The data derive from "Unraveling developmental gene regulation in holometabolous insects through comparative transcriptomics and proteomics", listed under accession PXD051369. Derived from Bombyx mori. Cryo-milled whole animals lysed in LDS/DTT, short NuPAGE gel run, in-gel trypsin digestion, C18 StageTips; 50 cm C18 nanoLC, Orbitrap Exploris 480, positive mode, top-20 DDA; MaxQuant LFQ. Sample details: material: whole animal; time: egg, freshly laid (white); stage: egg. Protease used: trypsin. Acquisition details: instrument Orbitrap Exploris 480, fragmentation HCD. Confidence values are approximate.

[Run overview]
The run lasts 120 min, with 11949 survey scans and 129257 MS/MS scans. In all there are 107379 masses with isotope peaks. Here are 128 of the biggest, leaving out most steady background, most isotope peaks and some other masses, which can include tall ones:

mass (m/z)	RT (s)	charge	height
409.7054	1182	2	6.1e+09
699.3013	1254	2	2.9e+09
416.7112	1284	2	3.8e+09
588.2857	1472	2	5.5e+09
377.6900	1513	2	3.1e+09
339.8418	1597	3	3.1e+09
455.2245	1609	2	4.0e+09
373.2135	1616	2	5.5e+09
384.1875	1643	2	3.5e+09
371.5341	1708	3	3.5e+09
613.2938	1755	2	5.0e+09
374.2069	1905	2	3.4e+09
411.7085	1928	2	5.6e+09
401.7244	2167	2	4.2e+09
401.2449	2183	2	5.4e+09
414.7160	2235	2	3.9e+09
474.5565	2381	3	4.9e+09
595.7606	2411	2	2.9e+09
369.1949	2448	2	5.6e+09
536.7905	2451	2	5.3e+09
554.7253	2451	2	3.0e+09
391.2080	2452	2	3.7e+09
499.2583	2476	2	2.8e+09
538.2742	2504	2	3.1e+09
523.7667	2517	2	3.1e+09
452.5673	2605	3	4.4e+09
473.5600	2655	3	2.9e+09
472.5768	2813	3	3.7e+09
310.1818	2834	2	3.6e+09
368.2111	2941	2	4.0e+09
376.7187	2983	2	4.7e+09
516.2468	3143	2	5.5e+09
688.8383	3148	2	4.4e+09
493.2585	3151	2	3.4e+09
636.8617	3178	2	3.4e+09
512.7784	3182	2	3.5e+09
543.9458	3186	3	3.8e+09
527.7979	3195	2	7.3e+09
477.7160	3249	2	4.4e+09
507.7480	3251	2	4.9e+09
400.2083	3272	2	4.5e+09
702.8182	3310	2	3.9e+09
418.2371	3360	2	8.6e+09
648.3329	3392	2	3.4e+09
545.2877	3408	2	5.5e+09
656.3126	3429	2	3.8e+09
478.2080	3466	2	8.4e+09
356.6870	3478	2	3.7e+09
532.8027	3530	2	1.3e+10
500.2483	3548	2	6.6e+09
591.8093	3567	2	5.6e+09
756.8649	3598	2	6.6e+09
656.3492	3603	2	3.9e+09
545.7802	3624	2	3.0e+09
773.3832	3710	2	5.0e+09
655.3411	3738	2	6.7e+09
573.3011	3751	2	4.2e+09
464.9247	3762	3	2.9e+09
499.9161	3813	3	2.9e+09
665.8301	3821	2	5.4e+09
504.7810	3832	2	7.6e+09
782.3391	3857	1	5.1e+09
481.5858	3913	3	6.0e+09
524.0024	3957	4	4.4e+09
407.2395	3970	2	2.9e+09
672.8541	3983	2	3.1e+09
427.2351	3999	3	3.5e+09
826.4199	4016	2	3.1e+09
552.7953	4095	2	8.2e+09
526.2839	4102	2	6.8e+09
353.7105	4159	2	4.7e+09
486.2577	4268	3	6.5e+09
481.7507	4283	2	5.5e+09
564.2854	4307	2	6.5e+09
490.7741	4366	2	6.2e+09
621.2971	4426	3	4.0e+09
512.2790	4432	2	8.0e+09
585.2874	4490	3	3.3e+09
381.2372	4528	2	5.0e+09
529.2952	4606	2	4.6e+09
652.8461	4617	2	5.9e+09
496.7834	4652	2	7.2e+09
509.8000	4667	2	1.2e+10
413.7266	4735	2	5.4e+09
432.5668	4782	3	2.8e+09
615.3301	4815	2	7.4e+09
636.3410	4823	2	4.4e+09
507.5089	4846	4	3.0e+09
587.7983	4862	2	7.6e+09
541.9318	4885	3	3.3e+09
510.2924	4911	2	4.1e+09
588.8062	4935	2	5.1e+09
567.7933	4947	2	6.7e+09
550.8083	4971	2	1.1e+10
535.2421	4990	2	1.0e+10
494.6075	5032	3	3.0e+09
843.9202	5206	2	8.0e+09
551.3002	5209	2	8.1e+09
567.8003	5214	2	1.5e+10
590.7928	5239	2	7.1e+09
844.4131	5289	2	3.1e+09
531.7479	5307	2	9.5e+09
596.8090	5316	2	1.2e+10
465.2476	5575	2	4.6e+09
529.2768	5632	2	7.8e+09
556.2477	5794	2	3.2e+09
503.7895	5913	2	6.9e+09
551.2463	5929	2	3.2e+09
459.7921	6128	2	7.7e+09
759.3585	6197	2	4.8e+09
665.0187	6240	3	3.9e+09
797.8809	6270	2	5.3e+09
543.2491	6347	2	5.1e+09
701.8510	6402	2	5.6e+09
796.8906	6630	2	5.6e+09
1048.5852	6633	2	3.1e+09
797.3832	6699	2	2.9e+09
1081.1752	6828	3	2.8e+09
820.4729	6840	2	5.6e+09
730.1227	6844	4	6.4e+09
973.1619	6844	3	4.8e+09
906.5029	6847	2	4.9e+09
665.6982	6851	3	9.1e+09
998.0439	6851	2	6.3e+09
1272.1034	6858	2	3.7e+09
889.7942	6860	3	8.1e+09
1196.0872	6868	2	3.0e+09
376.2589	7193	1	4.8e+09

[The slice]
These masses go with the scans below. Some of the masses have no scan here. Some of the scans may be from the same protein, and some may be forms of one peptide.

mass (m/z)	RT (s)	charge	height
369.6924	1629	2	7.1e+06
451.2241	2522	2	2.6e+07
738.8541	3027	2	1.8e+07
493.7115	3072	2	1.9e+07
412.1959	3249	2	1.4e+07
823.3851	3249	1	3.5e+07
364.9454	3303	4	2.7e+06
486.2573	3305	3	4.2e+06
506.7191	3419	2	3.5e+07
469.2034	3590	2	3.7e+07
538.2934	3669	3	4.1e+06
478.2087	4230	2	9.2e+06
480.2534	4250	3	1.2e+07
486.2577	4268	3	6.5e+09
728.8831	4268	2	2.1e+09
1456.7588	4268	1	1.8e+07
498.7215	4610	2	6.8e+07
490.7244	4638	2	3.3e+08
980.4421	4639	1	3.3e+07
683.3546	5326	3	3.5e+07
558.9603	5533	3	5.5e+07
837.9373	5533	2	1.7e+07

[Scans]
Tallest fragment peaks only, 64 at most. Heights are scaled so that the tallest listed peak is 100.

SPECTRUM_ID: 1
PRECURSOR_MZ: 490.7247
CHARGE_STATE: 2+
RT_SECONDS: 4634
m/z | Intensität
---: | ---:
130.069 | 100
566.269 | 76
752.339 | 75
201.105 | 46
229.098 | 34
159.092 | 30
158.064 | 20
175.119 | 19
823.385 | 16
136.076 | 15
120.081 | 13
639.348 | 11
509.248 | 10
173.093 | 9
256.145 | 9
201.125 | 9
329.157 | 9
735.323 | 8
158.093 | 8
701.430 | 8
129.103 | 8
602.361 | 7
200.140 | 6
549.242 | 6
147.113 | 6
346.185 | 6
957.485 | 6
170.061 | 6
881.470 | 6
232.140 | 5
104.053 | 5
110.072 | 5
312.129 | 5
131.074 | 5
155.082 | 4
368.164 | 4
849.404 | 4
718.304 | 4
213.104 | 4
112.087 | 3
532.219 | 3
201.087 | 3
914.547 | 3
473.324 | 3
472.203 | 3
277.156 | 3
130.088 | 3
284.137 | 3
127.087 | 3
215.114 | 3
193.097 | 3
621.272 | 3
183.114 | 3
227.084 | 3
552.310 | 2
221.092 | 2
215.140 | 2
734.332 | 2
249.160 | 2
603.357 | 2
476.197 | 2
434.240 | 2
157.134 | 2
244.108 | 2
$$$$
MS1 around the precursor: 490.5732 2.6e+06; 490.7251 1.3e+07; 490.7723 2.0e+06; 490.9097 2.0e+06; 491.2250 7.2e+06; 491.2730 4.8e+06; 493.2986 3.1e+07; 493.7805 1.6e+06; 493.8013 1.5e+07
Best hit: (+26.02)-MAWGYNGR (probable, 90%)
Ion assignments: 104.053: imm(M) | 112.087: imm(R-NH3) | 130.069: a1 | 136.076: imm(Y) | 158.064: b1 | 158.093: y1-NH3 | 159.092: imm(W) | 175.119: y1 | 193.097: internal GY-CO | 201.105: a2 | 215.114: y2-NH3 | 221.092: internal GY | 229.098: b2 | 232.140: y2 | 244.108: internal WG | 329.157: y3-NH3 | 346.185: y3 | 368.164: y6-NH3^2+ | 472.203: b4 | 509.248: y4 | 549.242: y5-NH3 | 566.269: y5 | 735.323: y6-NH3 | 823.385: y7

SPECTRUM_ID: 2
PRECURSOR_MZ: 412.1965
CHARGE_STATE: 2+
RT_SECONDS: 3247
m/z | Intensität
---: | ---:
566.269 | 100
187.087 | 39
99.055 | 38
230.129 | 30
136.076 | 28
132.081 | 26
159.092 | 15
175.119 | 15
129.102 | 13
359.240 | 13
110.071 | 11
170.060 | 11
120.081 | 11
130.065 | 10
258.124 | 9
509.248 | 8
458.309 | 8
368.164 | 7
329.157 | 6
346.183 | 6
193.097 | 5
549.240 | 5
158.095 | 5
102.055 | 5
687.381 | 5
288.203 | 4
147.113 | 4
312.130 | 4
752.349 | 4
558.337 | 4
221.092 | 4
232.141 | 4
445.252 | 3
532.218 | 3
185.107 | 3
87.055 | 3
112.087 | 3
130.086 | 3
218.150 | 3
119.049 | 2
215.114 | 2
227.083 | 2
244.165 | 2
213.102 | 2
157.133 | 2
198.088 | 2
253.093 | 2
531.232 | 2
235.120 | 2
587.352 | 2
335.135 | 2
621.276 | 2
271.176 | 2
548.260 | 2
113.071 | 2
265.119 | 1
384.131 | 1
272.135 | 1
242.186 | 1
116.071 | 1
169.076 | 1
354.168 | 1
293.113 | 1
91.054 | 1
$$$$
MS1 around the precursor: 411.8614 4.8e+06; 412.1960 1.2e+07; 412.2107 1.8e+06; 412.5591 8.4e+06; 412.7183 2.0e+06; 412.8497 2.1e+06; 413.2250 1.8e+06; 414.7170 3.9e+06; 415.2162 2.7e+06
Relative to scan 1, this peptide measures about 157.06 Da lighter. The peaks in common include scan 1's y1, y2, y3, y4 and y5.
Best hit: AWGYNGR (confident, 99%)
Ion assignments: 87.055: imm(N) | 112.087: imm(R-NH3) | 136.076: imm(Y) | 158.095: y1-NH3 | 159.092: imm(W) | 175.119: y1 | 193.097: internal GY-CO | 215.114: y2-NH3 | 221.092: internal GY | 230.129: a2 | 232.141: y2 | 258.124: b2 | 329.157: y3-NH3 | 335.135: internal GYN | 346.183: y3 | 368.164: y6-NH3^2+ | 509.248: y4 | 549.240: y5-NH3 | 566.269: y5 | 752.349: y6

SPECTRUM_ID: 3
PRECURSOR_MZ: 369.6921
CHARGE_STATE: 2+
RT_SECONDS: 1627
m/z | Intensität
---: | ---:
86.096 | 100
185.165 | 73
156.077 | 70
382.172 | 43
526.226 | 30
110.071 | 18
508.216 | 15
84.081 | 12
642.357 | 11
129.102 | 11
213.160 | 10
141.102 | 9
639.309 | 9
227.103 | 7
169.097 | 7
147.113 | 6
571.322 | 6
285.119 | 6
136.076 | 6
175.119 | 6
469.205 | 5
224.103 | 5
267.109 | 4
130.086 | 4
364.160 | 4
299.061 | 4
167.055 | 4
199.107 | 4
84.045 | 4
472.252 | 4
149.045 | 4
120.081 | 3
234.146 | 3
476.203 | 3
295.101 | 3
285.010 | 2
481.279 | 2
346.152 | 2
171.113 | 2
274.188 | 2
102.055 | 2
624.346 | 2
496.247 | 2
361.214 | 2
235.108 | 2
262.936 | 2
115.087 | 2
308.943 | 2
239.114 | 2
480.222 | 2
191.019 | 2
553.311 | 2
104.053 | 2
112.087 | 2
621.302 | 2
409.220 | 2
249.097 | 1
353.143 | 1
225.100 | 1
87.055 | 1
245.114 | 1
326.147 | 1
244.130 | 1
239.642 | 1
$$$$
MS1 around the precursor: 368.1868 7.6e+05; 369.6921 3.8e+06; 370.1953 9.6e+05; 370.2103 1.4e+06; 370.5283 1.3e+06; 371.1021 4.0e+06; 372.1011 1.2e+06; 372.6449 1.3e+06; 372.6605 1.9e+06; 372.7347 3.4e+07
Best hit: VIGSPEH (confident, 99%)
Ion assignments: 84.045: imm(E-H2O) | 86.096: imm(L/I) | 102.055: imm(E) | 110.071: imm(H) | 156.077: y1 | 171.113: internal IG | 185.165: a2 | 199.107: internal PE-CO | 213.160: b2 | 227.103: internal PE | 235.108: y4^2+ | 267.109: y2-H2O | 285.119: y2 | 364.160: y3-H2O | 382.172: y3 | 469.205: y4 | 508.216: y5-H2O | 526.226: y5 | 621.302: y6-H2O | 639.309: y6

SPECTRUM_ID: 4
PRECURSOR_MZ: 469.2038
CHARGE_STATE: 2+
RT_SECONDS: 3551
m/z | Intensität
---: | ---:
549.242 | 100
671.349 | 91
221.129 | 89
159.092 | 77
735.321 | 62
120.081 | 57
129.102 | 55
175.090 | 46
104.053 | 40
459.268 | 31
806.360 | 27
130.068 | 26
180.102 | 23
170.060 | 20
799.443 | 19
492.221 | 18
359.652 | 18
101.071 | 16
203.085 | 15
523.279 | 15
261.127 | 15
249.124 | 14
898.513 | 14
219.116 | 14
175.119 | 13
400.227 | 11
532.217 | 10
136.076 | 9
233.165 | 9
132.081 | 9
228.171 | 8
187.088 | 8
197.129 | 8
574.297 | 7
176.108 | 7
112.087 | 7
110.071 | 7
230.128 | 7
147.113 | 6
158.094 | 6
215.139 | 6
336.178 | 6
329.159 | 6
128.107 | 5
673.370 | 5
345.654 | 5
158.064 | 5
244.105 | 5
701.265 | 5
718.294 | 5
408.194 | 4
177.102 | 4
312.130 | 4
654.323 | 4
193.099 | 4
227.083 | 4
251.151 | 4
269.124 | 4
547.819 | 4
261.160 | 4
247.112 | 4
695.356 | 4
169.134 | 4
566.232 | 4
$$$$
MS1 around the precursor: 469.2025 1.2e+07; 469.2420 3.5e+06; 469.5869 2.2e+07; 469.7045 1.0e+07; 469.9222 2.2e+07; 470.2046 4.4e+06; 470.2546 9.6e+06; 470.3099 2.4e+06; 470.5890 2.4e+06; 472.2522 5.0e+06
Best hit: MAWGYN(-17.03)GR (likely, 75%); other (unlikely, 25%)
Ion assignments: 104.053: imm(M) | 112.087: imm(R-NH3) | 136.076: imm(Y) | 158.094: y1-NH3 | 159.092: imm(W) | 175.090: a2 | 175.119: y1 | 203.085: b2 | 312.130: y3-NH3 | 329.159: y3 | 359.652: y6-NH3^2+ | 492.221: y4 | 532.217: y5-NH3 | 549.242: y5 | 718.294: y6-NH3 | 735.321: y6 | 806.360: y7

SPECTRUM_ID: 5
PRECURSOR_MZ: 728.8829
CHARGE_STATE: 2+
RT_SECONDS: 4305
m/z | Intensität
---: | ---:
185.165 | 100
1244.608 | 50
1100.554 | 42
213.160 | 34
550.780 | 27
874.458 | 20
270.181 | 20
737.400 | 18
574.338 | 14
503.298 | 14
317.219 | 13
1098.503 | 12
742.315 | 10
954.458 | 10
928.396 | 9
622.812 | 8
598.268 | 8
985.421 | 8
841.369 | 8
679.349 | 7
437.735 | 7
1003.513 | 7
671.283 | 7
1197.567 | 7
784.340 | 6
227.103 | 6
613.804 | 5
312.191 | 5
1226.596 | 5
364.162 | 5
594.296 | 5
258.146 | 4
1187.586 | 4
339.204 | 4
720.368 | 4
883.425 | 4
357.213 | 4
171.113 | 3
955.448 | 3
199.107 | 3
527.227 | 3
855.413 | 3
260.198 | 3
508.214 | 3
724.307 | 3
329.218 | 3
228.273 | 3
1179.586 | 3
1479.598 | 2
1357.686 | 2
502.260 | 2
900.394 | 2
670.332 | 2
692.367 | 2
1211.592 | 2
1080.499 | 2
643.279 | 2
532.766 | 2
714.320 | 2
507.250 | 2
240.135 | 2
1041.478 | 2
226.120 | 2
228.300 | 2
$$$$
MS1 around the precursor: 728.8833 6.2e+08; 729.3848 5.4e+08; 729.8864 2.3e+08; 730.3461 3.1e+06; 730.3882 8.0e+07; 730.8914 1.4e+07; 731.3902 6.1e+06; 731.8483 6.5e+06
Against scan 3, the neutral mass is about 718.38 Da heavier. The peaks in common include that scan's b2. Shifted by that mass, divided by the ion's charge: that scan's y1 to 874.458 (y7 here), y3 to 1100.554 (y9 here), y4 to 1187.586 (y10 here), y4^2+ to 594.296 (y10^2+ here), y5 to 1244.608 (y11 here).
Best hit: VIGSPEHYAWGIK (confident, 99%)
Ion assignments: 171.113: internal IG | 185.165: a2 | 199.107: internal PE-CO | 213.160: b2 | 227.103: internal PE | 240.135: internal IGS-H2O | 258.146: internal IGS | 260.198: y2 | 270.181: b3 | 317.219: y3 | 329.218: a4 | 339.204: b4-H2O | 357.213: b4 | 364.162: internal PEH | 437.735: y7^2+ | 503.298: y4 | 527.227: internal PEHY | 550.780: y9^2+ | 574.338: y5 | 594.296: y10^2+ | 613.804: y11-H2O^2+ | 622.812: y11^2+ | 679.349: y12^2+ | 720.368: b7 | 737.400: y6 | 784.340: internal PEHYAW | 874.458: y7 | 883.425: b8 | 1100.554: y9 | 1187.586: y10 | 1197.567: b11 | 1226.596: y11-H2O | 1244.608: y11 | 1357.686: y12

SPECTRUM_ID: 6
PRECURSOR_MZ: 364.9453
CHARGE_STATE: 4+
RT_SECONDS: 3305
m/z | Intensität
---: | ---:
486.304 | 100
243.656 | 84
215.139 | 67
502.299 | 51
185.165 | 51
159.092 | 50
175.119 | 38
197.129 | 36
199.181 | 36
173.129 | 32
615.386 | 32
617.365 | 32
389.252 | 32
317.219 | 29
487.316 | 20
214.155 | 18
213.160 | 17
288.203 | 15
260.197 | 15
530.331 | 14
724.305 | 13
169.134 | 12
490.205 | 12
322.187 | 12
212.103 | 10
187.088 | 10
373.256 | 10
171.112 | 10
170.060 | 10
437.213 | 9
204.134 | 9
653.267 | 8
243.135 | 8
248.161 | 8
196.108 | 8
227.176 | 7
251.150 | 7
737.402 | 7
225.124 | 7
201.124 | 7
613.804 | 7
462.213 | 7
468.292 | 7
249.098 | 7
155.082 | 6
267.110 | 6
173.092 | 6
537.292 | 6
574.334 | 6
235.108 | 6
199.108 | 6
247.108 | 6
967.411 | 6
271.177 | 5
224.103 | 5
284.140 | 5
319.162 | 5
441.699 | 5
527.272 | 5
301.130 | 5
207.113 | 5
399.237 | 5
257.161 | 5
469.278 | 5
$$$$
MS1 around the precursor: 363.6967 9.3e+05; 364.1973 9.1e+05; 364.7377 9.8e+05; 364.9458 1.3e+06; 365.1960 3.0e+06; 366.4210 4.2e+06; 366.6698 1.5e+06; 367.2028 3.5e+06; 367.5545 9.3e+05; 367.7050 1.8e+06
Same neutral mass as scan 5, in a different charge state, but 17 min earlier. The peaks in common include that scan's b2, y2, y3, y5 and y6.
Best hit: VIGSPEHYAWGIK (probable, 90%)
Ion assignments: 159.092: imm(W) | 185.165: a2 | 213.160: b2 | 260.197: y2 | 317.219: y3 | 574.334: y5 | 613.804: y11-H2O^2+ | 737.402: y6

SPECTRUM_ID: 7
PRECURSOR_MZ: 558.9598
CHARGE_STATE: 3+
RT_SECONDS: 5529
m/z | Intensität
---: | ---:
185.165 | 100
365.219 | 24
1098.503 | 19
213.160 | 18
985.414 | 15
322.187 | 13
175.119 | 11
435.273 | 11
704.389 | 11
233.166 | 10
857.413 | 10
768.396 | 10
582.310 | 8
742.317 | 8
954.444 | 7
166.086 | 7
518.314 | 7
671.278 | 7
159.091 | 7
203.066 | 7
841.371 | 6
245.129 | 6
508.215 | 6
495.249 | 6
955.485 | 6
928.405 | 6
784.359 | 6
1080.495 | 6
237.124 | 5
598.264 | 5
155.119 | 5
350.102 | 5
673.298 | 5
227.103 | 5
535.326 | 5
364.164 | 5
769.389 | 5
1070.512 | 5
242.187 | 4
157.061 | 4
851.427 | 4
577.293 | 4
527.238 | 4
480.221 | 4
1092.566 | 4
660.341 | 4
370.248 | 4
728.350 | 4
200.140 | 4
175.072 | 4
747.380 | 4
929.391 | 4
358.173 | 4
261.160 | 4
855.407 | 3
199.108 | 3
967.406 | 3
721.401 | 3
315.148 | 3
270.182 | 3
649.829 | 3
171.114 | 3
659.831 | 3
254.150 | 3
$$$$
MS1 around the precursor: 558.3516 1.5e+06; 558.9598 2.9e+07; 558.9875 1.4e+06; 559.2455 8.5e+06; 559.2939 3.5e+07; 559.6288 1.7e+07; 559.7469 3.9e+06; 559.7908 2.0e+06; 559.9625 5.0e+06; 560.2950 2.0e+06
Compared with scan 5, this peptide measures about 218.11 Da heavier. The peaks in common include scan 5's b2 and b3. Shifted by that mass, divided by the ion's charge: that scan's y3 to 535.326 (y5 here), y4 to 721.401 (y6 here), y7 to 1092.566 (y9 here), y9^2+ to 659.831 (y11^2+ here).
Best hit: VIGSPEHYAWGIKAF (confident, 99%)
Ion assignments: 159.091: imm(W) | 166.086: y1 | 171.114: internal IG | 185.165: a2 | 199.108: internal PE-CO | 200.140: internal KA | 213.160: b2 | 227.103: internal PE | 237.124: y2 | 242.187: a3 | 270.182: b3 | 315.148: internal AWG | 364.164: internal PEH | 365.219: y3 | 370.248: internal GIKA | 535.326: y5 | 598.264: internal PEHYA | 659.831: y11^2+ | 721.401: y6 | 1092.566: y9

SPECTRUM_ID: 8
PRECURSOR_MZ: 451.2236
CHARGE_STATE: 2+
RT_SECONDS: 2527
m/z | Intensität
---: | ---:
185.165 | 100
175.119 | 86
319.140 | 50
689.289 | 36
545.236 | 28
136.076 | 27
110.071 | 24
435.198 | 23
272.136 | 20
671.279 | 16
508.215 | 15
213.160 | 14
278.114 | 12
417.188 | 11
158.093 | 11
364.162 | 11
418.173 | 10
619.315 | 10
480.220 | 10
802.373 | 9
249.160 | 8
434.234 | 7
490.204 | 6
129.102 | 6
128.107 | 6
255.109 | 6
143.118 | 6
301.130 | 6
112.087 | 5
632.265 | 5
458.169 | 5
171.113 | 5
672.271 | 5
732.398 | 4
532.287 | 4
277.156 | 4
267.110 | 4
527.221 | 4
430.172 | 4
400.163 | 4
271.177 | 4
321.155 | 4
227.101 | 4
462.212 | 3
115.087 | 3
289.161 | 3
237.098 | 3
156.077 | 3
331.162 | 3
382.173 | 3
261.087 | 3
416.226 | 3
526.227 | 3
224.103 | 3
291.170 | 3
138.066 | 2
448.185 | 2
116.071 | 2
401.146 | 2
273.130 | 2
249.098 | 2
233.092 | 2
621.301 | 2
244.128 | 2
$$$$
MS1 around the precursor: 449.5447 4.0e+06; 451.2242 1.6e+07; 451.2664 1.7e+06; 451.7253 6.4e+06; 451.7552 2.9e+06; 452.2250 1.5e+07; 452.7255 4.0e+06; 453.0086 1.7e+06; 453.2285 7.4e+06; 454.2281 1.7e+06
Relative to scan 3, the neutral mass is about 163.06 Da heavier. Recurring here: that scan's b2. Shifted by that mass: scan 3's y1 to 319.140 (y2 here), y2 to 448.185 (y3 here), y3 to 545.236 (y4 here), y4 to 632.265 (y5 here), y5 to 689.289 (y6 here).
Best hit: VIGSPEHY (confident, 99%)
Ion assignments: 110.071: imm(H) | 136.076: imm(Y) | 143.118: internal IG-CO | 171.113: internal IG | 185.165: a2 | 213.160: b2 | 227.101: internal PE | 249.098: internal EH-H2O | 267.110: internal EH | 301.130: y2-H2O | 319.140: y2 | 364.162: internal PEH | 430.172: y3-H2O | 448.185: y3 | 527.221: y4-H2O | 545.236: y4 | 632.265: y5 | 671.279: y6-H2O | 689.289: y6 | 802.373: y7

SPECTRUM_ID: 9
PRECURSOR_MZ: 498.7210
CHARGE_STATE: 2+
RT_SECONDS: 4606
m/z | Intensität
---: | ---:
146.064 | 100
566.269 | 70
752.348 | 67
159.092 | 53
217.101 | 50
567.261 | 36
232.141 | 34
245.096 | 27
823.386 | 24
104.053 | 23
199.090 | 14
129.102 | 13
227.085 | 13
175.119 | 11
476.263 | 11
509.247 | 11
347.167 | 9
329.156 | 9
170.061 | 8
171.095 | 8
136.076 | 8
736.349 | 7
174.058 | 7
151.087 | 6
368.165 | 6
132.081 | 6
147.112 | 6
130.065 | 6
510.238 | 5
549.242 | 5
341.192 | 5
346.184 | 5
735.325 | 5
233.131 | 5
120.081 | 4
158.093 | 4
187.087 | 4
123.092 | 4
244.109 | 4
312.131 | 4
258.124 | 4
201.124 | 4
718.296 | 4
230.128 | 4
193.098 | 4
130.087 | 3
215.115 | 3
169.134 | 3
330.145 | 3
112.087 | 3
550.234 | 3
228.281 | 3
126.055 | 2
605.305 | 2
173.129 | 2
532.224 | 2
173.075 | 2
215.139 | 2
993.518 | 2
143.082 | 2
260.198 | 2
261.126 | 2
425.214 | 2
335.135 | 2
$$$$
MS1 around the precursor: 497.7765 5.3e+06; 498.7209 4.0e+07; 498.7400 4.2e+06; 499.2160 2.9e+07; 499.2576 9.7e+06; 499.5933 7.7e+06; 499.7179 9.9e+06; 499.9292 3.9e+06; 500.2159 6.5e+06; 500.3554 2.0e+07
Against scan 1, this peptide measures about 15.99 Da heavier. The peaks in common include that scan's y1, y2, y3, y4, y5 and y7. Moved by the same mass: scan 1's b1 to 174.058, b2 to 245.096.
Best hit: (+26.02)-M(+15.99)AWGYNGR (probable, 90%)
Ion assignments: 104.053: imm(M) | 112.087: imm(R-NH3) | 136.076: imm(Y) | 146.064: a1 | 158.093: y1-NH3 | 159.092: imm(W) | 174.058: b1 | 175.119: y1 | 215.115: y2-NH3 | 217.101: a2 | 227.085: b2-H2O | 230.128: internal AW-CO | 232.141: y2 | 244.109: internal WG | 245.096: b2 | 258.124: internal AW | 329.156: y3-NH3 | 335.135: internal GYN | 346.184: y3 | 368.165: y6-NH3^2+ | 509.247: y4 | 549.242: y5-NH3 | 566.269: y5 | 735.325: y6-NH3 | 752.348: y6 | 823.386: y7

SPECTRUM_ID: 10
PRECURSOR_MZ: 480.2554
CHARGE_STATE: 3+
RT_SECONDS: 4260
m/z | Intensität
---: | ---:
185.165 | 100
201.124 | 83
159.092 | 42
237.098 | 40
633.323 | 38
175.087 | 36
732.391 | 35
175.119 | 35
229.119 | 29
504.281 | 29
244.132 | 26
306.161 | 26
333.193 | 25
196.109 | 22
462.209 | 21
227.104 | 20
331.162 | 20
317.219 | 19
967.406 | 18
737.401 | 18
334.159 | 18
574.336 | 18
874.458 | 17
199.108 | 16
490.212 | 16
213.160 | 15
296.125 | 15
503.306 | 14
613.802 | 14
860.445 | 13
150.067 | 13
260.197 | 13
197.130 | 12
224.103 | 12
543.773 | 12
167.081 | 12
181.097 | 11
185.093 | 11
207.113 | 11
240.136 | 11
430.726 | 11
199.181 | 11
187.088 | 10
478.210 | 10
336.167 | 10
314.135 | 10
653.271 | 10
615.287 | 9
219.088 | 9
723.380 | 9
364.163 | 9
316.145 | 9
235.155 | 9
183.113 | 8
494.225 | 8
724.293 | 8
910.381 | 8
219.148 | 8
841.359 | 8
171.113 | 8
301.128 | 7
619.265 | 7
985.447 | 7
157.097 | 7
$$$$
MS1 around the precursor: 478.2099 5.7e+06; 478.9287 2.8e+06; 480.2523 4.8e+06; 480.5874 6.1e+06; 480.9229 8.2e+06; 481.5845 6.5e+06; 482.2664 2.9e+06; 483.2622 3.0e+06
Best hit: VIGS(-18.01)PEHYAWGIK (possible, 45%); VIGSPE(-18.01)HYAWGIK (unlikely, 30%); other (unlikely, 25%)
The peaks do not settle the modification site.
Ion assignments (first sequence): 159.092: imm(W) | 185.165: a2 | 213.160: b2 | 224.103: internal GS(-18.01)P | 240.136: internal IGS(-18.01) | 260.197: y2 | 296.125: internal S(-18.01)PE | 317.219: y3 | 364.163: internal PEH | 478.210: internal YAWG | 574.336: y5 | 613.802: y11^2+ | 737.401: y6 | 874.458: y7

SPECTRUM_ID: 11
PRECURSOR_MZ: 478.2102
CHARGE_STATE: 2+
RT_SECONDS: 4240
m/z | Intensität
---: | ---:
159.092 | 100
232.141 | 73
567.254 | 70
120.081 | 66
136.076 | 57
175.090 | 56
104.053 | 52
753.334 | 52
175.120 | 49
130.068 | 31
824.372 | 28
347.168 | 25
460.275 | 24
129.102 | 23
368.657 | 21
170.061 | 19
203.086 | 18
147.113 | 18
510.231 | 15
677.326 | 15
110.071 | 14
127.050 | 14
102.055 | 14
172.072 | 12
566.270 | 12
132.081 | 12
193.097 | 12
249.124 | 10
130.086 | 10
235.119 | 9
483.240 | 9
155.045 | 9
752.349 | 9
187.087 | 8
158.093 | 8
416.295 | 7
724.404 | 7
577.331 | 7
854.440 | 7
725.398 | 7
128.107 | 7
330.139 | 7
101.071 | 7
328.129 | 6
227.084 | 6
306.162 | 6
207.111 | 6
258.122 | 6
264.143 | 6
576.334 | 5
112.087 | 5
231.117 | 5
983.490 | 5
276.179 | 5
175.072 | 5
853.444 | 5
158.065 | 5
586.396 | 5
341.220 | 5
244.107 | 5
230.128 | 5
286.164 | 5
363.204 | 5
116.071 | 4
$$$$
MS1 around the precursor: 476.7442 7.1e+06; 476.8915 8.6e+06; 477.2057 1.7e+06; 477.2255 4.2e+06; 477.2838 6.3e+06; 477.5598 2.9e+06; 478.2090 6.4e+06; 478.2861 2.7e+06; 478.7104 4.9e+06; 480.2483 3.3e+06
Best hit: MAWGYN(+0.98)GR (confident, 99%)
Ion assignments: 104.053: imm(M) | 112.087: imm(R-NH3) | 136.076: imm(Y) | 158.093: y1-NH3 | 159.092: imm(W) | 175.090: a2 | 175.120: y1 | 203.086: b2 | 232.141: y2 | 244.107: internal WG | 330.139: y3-NH3 | 347.168: y3 | 368.657: y6-NH3^2+ | 510.231: y4 | 567.254: y5 | 753.334: y6 | 824.372: y7

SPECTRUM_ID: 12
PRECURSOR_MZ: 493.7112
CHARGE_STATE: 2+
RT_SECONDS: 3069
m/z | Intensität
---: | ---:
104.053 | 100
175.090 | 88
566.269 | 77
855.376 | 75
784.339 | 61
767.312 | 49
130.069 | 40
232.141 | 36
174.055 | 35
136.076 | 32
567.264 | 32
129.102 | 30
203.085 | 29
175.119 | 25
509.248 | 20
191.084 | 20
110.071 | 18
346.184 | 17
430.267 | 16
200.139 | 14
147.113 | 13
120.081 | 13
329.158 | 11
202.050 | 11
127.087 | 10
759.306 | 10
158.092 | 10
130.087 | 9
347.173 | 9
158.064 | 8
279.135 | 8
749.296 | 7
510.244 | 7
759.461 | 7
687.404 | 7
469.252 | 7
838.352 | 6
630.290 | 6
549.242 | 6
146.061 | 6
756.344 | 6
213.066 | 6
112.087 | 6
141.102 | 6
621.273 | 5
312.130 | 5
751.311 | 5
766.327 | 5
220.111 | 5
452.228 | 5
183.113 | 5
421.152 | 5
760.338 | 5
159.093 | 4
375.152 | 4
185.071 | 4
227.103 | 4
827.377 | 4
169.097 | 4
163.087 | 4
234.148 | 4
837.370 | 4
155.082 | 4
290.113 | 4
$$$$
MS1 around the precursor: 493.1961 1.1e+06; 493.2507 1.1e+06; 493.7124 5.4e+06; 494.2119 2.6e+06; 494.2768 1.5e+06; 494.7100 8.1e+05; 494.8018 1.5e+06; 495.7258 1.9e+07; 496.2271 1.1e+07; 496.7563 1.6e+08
Relative to scan 1, the neutral mass is about 5.97 Da heavier. The peaks in common include scan 1's y1, y2, y3, y4 and y5.
Best hit: MAW(+31.99)GYNGR (probable, 90%)
Ion assignments: 104.053: imm(M) | 112.087: imm(R-NH3) | 136.076: imm(Y) | 158.092: y1-NH3 | 159.093: imm(W) | 175.090: a2 | 175.119: y1 | 203.085: b2 | 232.141: y2 | 290.113: internal AW(+31.99) | 329.158: y3-NH3 | 346.184: y3 | 421.152: b3 | 509.248: y4 | 549.242: y5-NH3 | 566.269: y5 | 767.312: y6-NH3 | 784.339: y6 | 838.352: y7-NH3 | 855.376: y7

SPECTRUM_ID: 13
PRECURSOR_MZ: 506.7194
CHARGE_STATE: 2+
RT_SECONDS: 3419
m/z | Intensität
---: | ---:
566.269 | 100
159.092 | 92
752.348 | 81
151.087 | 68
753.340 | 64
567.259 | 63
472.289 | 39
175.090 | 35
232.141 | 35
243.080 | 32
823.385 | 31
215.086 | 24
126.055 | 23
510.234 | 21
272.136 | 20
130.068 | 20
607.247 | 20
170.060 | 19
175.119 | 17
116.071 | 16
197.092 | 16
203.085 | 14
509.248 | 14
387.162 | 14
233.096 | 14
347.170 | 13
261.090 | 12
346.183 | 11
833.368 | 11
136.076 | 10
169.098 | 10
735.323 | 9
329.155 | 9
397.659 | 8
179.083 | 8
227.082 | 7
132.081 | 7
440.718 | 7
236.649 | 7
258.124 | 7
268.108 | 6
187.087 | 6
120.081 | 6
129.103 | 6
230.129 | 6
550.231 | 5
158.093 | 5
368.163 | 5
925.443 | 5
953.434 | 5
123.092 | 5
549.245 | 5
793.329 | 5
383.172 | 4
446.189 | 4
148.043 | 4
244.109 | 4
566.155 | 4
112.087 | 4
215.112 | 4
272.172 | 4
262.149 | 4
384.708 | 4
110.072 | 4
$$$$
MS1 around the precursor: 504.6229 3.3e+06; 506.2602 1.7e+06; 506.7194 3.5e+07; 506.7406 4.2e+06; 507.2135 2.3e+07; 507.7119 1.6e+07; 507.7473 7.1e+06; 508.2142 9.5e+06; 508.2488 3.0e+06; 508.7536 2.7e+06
Compared with scan 9, this peptide measures about 16.00 Da heavier. Recurring here: that scan's y1, y2, y3, y4, y5, y6 and y7. Moved by the same mass: that scan's b2 to 261.090.
Best hit: (+42.01)-M(+15.99)AWGYNGR (probable, 90%)
Ion assignments: 112.087: imm(R-NH3) | 136.076: imm(Y) | 158.093: y1-NH3 | 159.092: imm(W) | 175.119: y1 | 197.092: b2-CH4SO | 215.112: y2-NH3 | 230.129: internal AW-CO | 232.141: y2 | 233.096: a2 | 243.080: b2-H2O | 244.109: internal WG | 258.124: internal AW | 261.090: b2 | 329.155: y3-NH3 | 346.183: y3 | 368.163: y6-NH3^2+ | 383.172: b3-CH4SO | 509.248: y4 | 549.245: y5-NH3 | 566.269: y5 | 735.323: y6-NH3 | 752.348: y6 | 823.385: y7

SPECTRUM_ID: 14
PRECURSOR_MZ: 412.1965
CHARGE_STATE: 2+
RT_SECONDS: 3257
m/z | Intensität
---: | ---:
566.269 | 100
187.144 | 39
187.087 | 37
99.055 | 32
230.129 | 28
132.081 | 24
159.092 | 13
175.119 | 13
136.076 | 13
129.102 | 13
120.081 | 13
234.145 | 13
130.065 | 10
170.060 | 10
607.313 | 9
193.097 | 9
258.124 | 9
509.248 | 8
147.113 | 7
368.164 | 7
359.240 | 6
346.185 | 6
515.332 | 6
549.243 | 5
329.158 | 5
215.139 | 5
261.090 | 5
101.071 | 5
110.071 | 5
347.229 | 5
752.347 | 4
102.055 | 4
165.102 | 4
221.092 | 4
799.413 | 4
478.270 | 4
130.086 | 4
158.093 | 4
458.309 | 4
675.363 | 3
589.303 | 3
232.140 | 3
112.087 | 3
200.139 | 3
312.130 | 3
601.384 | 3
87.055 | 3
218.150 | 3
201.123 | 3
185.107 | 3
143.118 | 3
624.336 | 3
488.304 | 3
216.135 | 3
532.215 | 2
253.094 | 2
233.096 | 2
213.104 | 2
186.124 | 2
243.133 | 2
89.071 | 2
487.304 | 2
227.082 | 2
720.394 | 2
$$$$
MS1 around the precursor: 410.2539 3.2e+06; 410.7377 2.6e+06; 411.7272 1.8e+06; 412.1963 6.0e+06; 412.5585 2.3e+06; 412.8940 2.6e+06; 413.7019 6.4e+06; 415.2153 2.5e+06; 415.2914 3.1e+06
Same precursor as scan 2 and at about the same time. The peaks in common include scan 2's b2, y1, y2, y3, y4, y5 and y6.
Best hit: AWGYNGR (confident, 99%)
Ion assignments: 87.055: imm(N) | 112.087: imm(R-NH3) | 136.076: imm(Y) | 158.093: y1-NH3 | 159.092: imm(W) | 175.119: y1 | 230.129: a2 | 232.140: y2 | 258.124: b2 | 329.158: y3-NH3 | 346.185: y3 | 368.164: y6-NH3^2+ | 509.248: y4 | 549.243: y5-NH3 | 566.269: y5 | 752.347: y6

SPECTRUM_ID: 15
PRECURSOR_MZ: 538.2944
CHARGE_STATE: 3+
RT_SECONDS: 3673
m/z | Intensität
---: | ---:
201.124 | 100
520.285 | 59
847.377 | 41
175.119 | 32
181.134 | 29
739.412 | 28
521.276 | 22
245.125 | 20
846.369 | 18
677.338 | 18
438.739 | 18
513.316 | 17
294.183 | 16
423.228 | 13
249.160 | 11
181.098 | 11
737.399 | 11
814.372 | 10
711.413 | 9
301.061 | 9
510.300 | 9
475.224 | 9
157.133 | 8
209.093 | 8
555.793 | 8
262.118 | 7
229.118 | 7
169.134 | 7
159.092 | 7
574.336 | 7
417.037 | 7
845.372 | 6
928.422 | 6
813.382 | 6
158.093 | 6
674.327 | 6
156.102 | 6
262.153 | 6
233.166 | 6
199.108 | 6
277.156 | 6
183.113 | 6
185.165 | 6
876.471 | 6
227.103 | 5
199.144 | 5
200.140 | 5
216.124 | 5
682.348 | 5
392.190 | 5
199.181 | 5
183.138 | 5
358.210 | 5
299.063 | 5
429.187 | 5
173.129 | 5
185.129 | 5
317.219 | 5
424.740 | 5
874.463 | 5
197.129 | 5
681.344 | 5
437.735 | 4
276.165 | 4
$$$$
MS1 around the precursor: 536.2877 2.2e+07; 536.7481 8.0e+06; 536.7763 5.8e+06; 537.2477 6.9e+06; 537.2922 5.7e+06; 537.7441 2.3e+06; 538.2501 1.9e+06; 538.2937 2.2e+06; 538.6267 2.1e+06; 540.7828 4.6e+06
Relative to scan 6, the neutral mass is about 156.11 Da heavier. The peaks in common include scan 6's y3, y5 and y6.
Best hit: RVIGSPEHYAWGIK (confident, 99%)
Ion assignments: 159.092: imm(W) | 317.219: y3 | 437.735: y7^2+ | 438.739: b8^2+ | 513.316: b5 | 555.793: b10^2+ | 574.336: y5 | 677.338: b12^2+ | 711.413: a7 | 737.399: y6 | 739.412: b7 | 874.463: y7 | 876.471: b8

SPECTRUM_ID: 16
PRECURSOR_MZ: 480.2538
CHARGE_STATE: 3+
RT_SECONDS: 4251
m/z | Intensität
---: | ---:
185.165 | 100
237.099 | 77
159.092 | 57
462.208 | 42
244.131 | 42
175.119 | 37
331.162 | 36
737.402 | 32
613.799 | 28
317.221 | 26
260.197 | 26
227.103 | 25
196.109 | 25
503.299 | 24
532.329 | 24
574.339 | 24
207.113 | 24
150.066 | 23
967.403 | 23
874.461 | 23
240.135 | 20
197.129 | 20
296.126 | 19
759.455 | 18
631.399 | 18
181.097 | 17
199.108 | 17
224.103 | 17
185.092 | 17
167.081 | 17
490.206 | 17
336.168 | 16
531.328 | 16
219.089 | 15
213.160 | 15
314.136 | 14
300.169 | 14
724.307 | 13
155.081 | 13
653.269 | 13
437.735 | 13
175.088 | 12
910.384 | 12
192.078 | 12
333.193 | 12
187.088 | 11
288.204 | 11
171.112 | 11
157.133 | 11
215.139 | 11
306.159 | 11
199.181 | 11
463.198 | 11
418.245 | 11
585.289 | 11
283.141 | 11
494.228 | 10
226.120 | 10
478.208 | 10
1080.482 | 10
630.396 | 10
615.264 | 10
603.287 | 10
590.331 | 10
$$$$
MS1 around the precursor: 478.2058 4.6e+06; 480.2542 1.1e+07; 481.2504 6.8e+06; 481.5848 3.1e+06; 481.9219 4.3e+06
Against scan 5, this peptide measures about 18.01 Da lighter. Recurring here: scan 5's b2, y2, y3, y4, y5, y6, y7 and y7^2+. Shifted by that mass, divided by the ion's charge: scan 5's y10^2+ to 585.289, y11^2+ to 613.799.
Best hit: VIGS(-18.01)PEHYAWGIK (likely, 65%); VIGSPE(-18.01)HYAWGIK (unlikely, 20%)
The peaks do not settle the modification site.
Ion assignments (first sequence): 159.092: imm(W) | 185.165: a2 | 213.160: b2 | 224.103: internal GS(-18.01)P | 240.135: internal IGS(-18.01) | 260.197: y2 | 296.126: internal S(-18.01)PE | 317.221: y3 | 418.245: b5-H2O | 437.735: y7^2+ | 478.208: internal YAWG | 503.299: y4 | 574.339: y5 | 585.289: y10^2+ | 613.799: y11^2+ | 737.402: y6 | 874.461: y7

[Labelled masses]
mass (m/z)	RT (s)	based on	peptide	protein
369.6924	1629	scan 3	VIGSPEH	LP3 (or a close relative)
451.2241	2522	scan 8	VIGSPEHY	LP3 (or a close relative)
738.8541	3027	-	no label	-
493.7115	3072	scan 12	MAW(+31.99)GYNGR	LP3 (or a close relative)
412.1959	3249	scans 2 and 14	AWGYNGR	LP3 (or a close relative)
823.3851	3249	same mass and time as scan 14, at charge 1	AWGYNGR	LP3 (or a close relative)
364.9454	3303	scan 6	VIGSPEHYAWGIK	LP3 (or a close relative)
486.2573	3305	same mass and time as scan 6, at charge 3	VIGSPEHYAWGIK	LP3 (or a close relative)
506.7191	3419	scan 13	(+42.01)-M(+15.99)AWGYNGR	LP3 (or a close relative)
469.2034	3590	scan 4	MAWGYN(-17.03)GR (uncertain)	LP3 (or a close relative), if the peptide is right
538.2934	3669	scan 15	RVIGSPEHYAWGIK	LP3 (or a close relative)
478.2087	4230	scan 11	MAWGYN(+0.98)GR	LP3 (or a close relative)
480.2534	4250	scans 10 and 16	VIGS(-18.01)PEHYAWGIK (site uncertain)	LP3 (or a close relative)
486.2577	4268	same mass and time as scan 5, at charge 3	VIGSPEHYAWGIK	LP3 (or a close relative)
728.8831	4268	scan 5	VIGSPEHYAWGIK	LP3 (or a close relative)
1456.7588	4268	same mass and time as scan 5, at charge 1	VIGSPEHYAWGIK	LP3 (or a close relative)
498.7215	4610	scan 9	(+26.02)-M(+15.99)AWGYNGR	LP3 (or a close relative)
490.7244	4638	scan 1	(+26.02)-MAWGYNGR	LP3 (or a close relative)
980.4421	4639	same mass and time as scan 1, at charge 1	(+26.02)-MAWGYNGR	LP3 (or a close relative)
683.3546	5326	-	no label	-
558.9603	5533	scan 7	VIGSPEHYAWGIKAF	LP3 (or a close relative)
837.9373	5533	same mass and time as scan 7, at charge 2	VIGSPEHYAWGIKAF	LP3 (or a close relative)

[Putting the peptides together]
- Scans 1, 2, 3, 5, 6, 7, 8, 9, 11, 12, 13, 14, 15 and 16: 7 peptides of Low molecular mass lipoprotein 3 (LP3, Q00802). These scans cover residues 234-256 of its 256 residues. Each could also come from a close relative. Scans 4 and 10 may belong here too.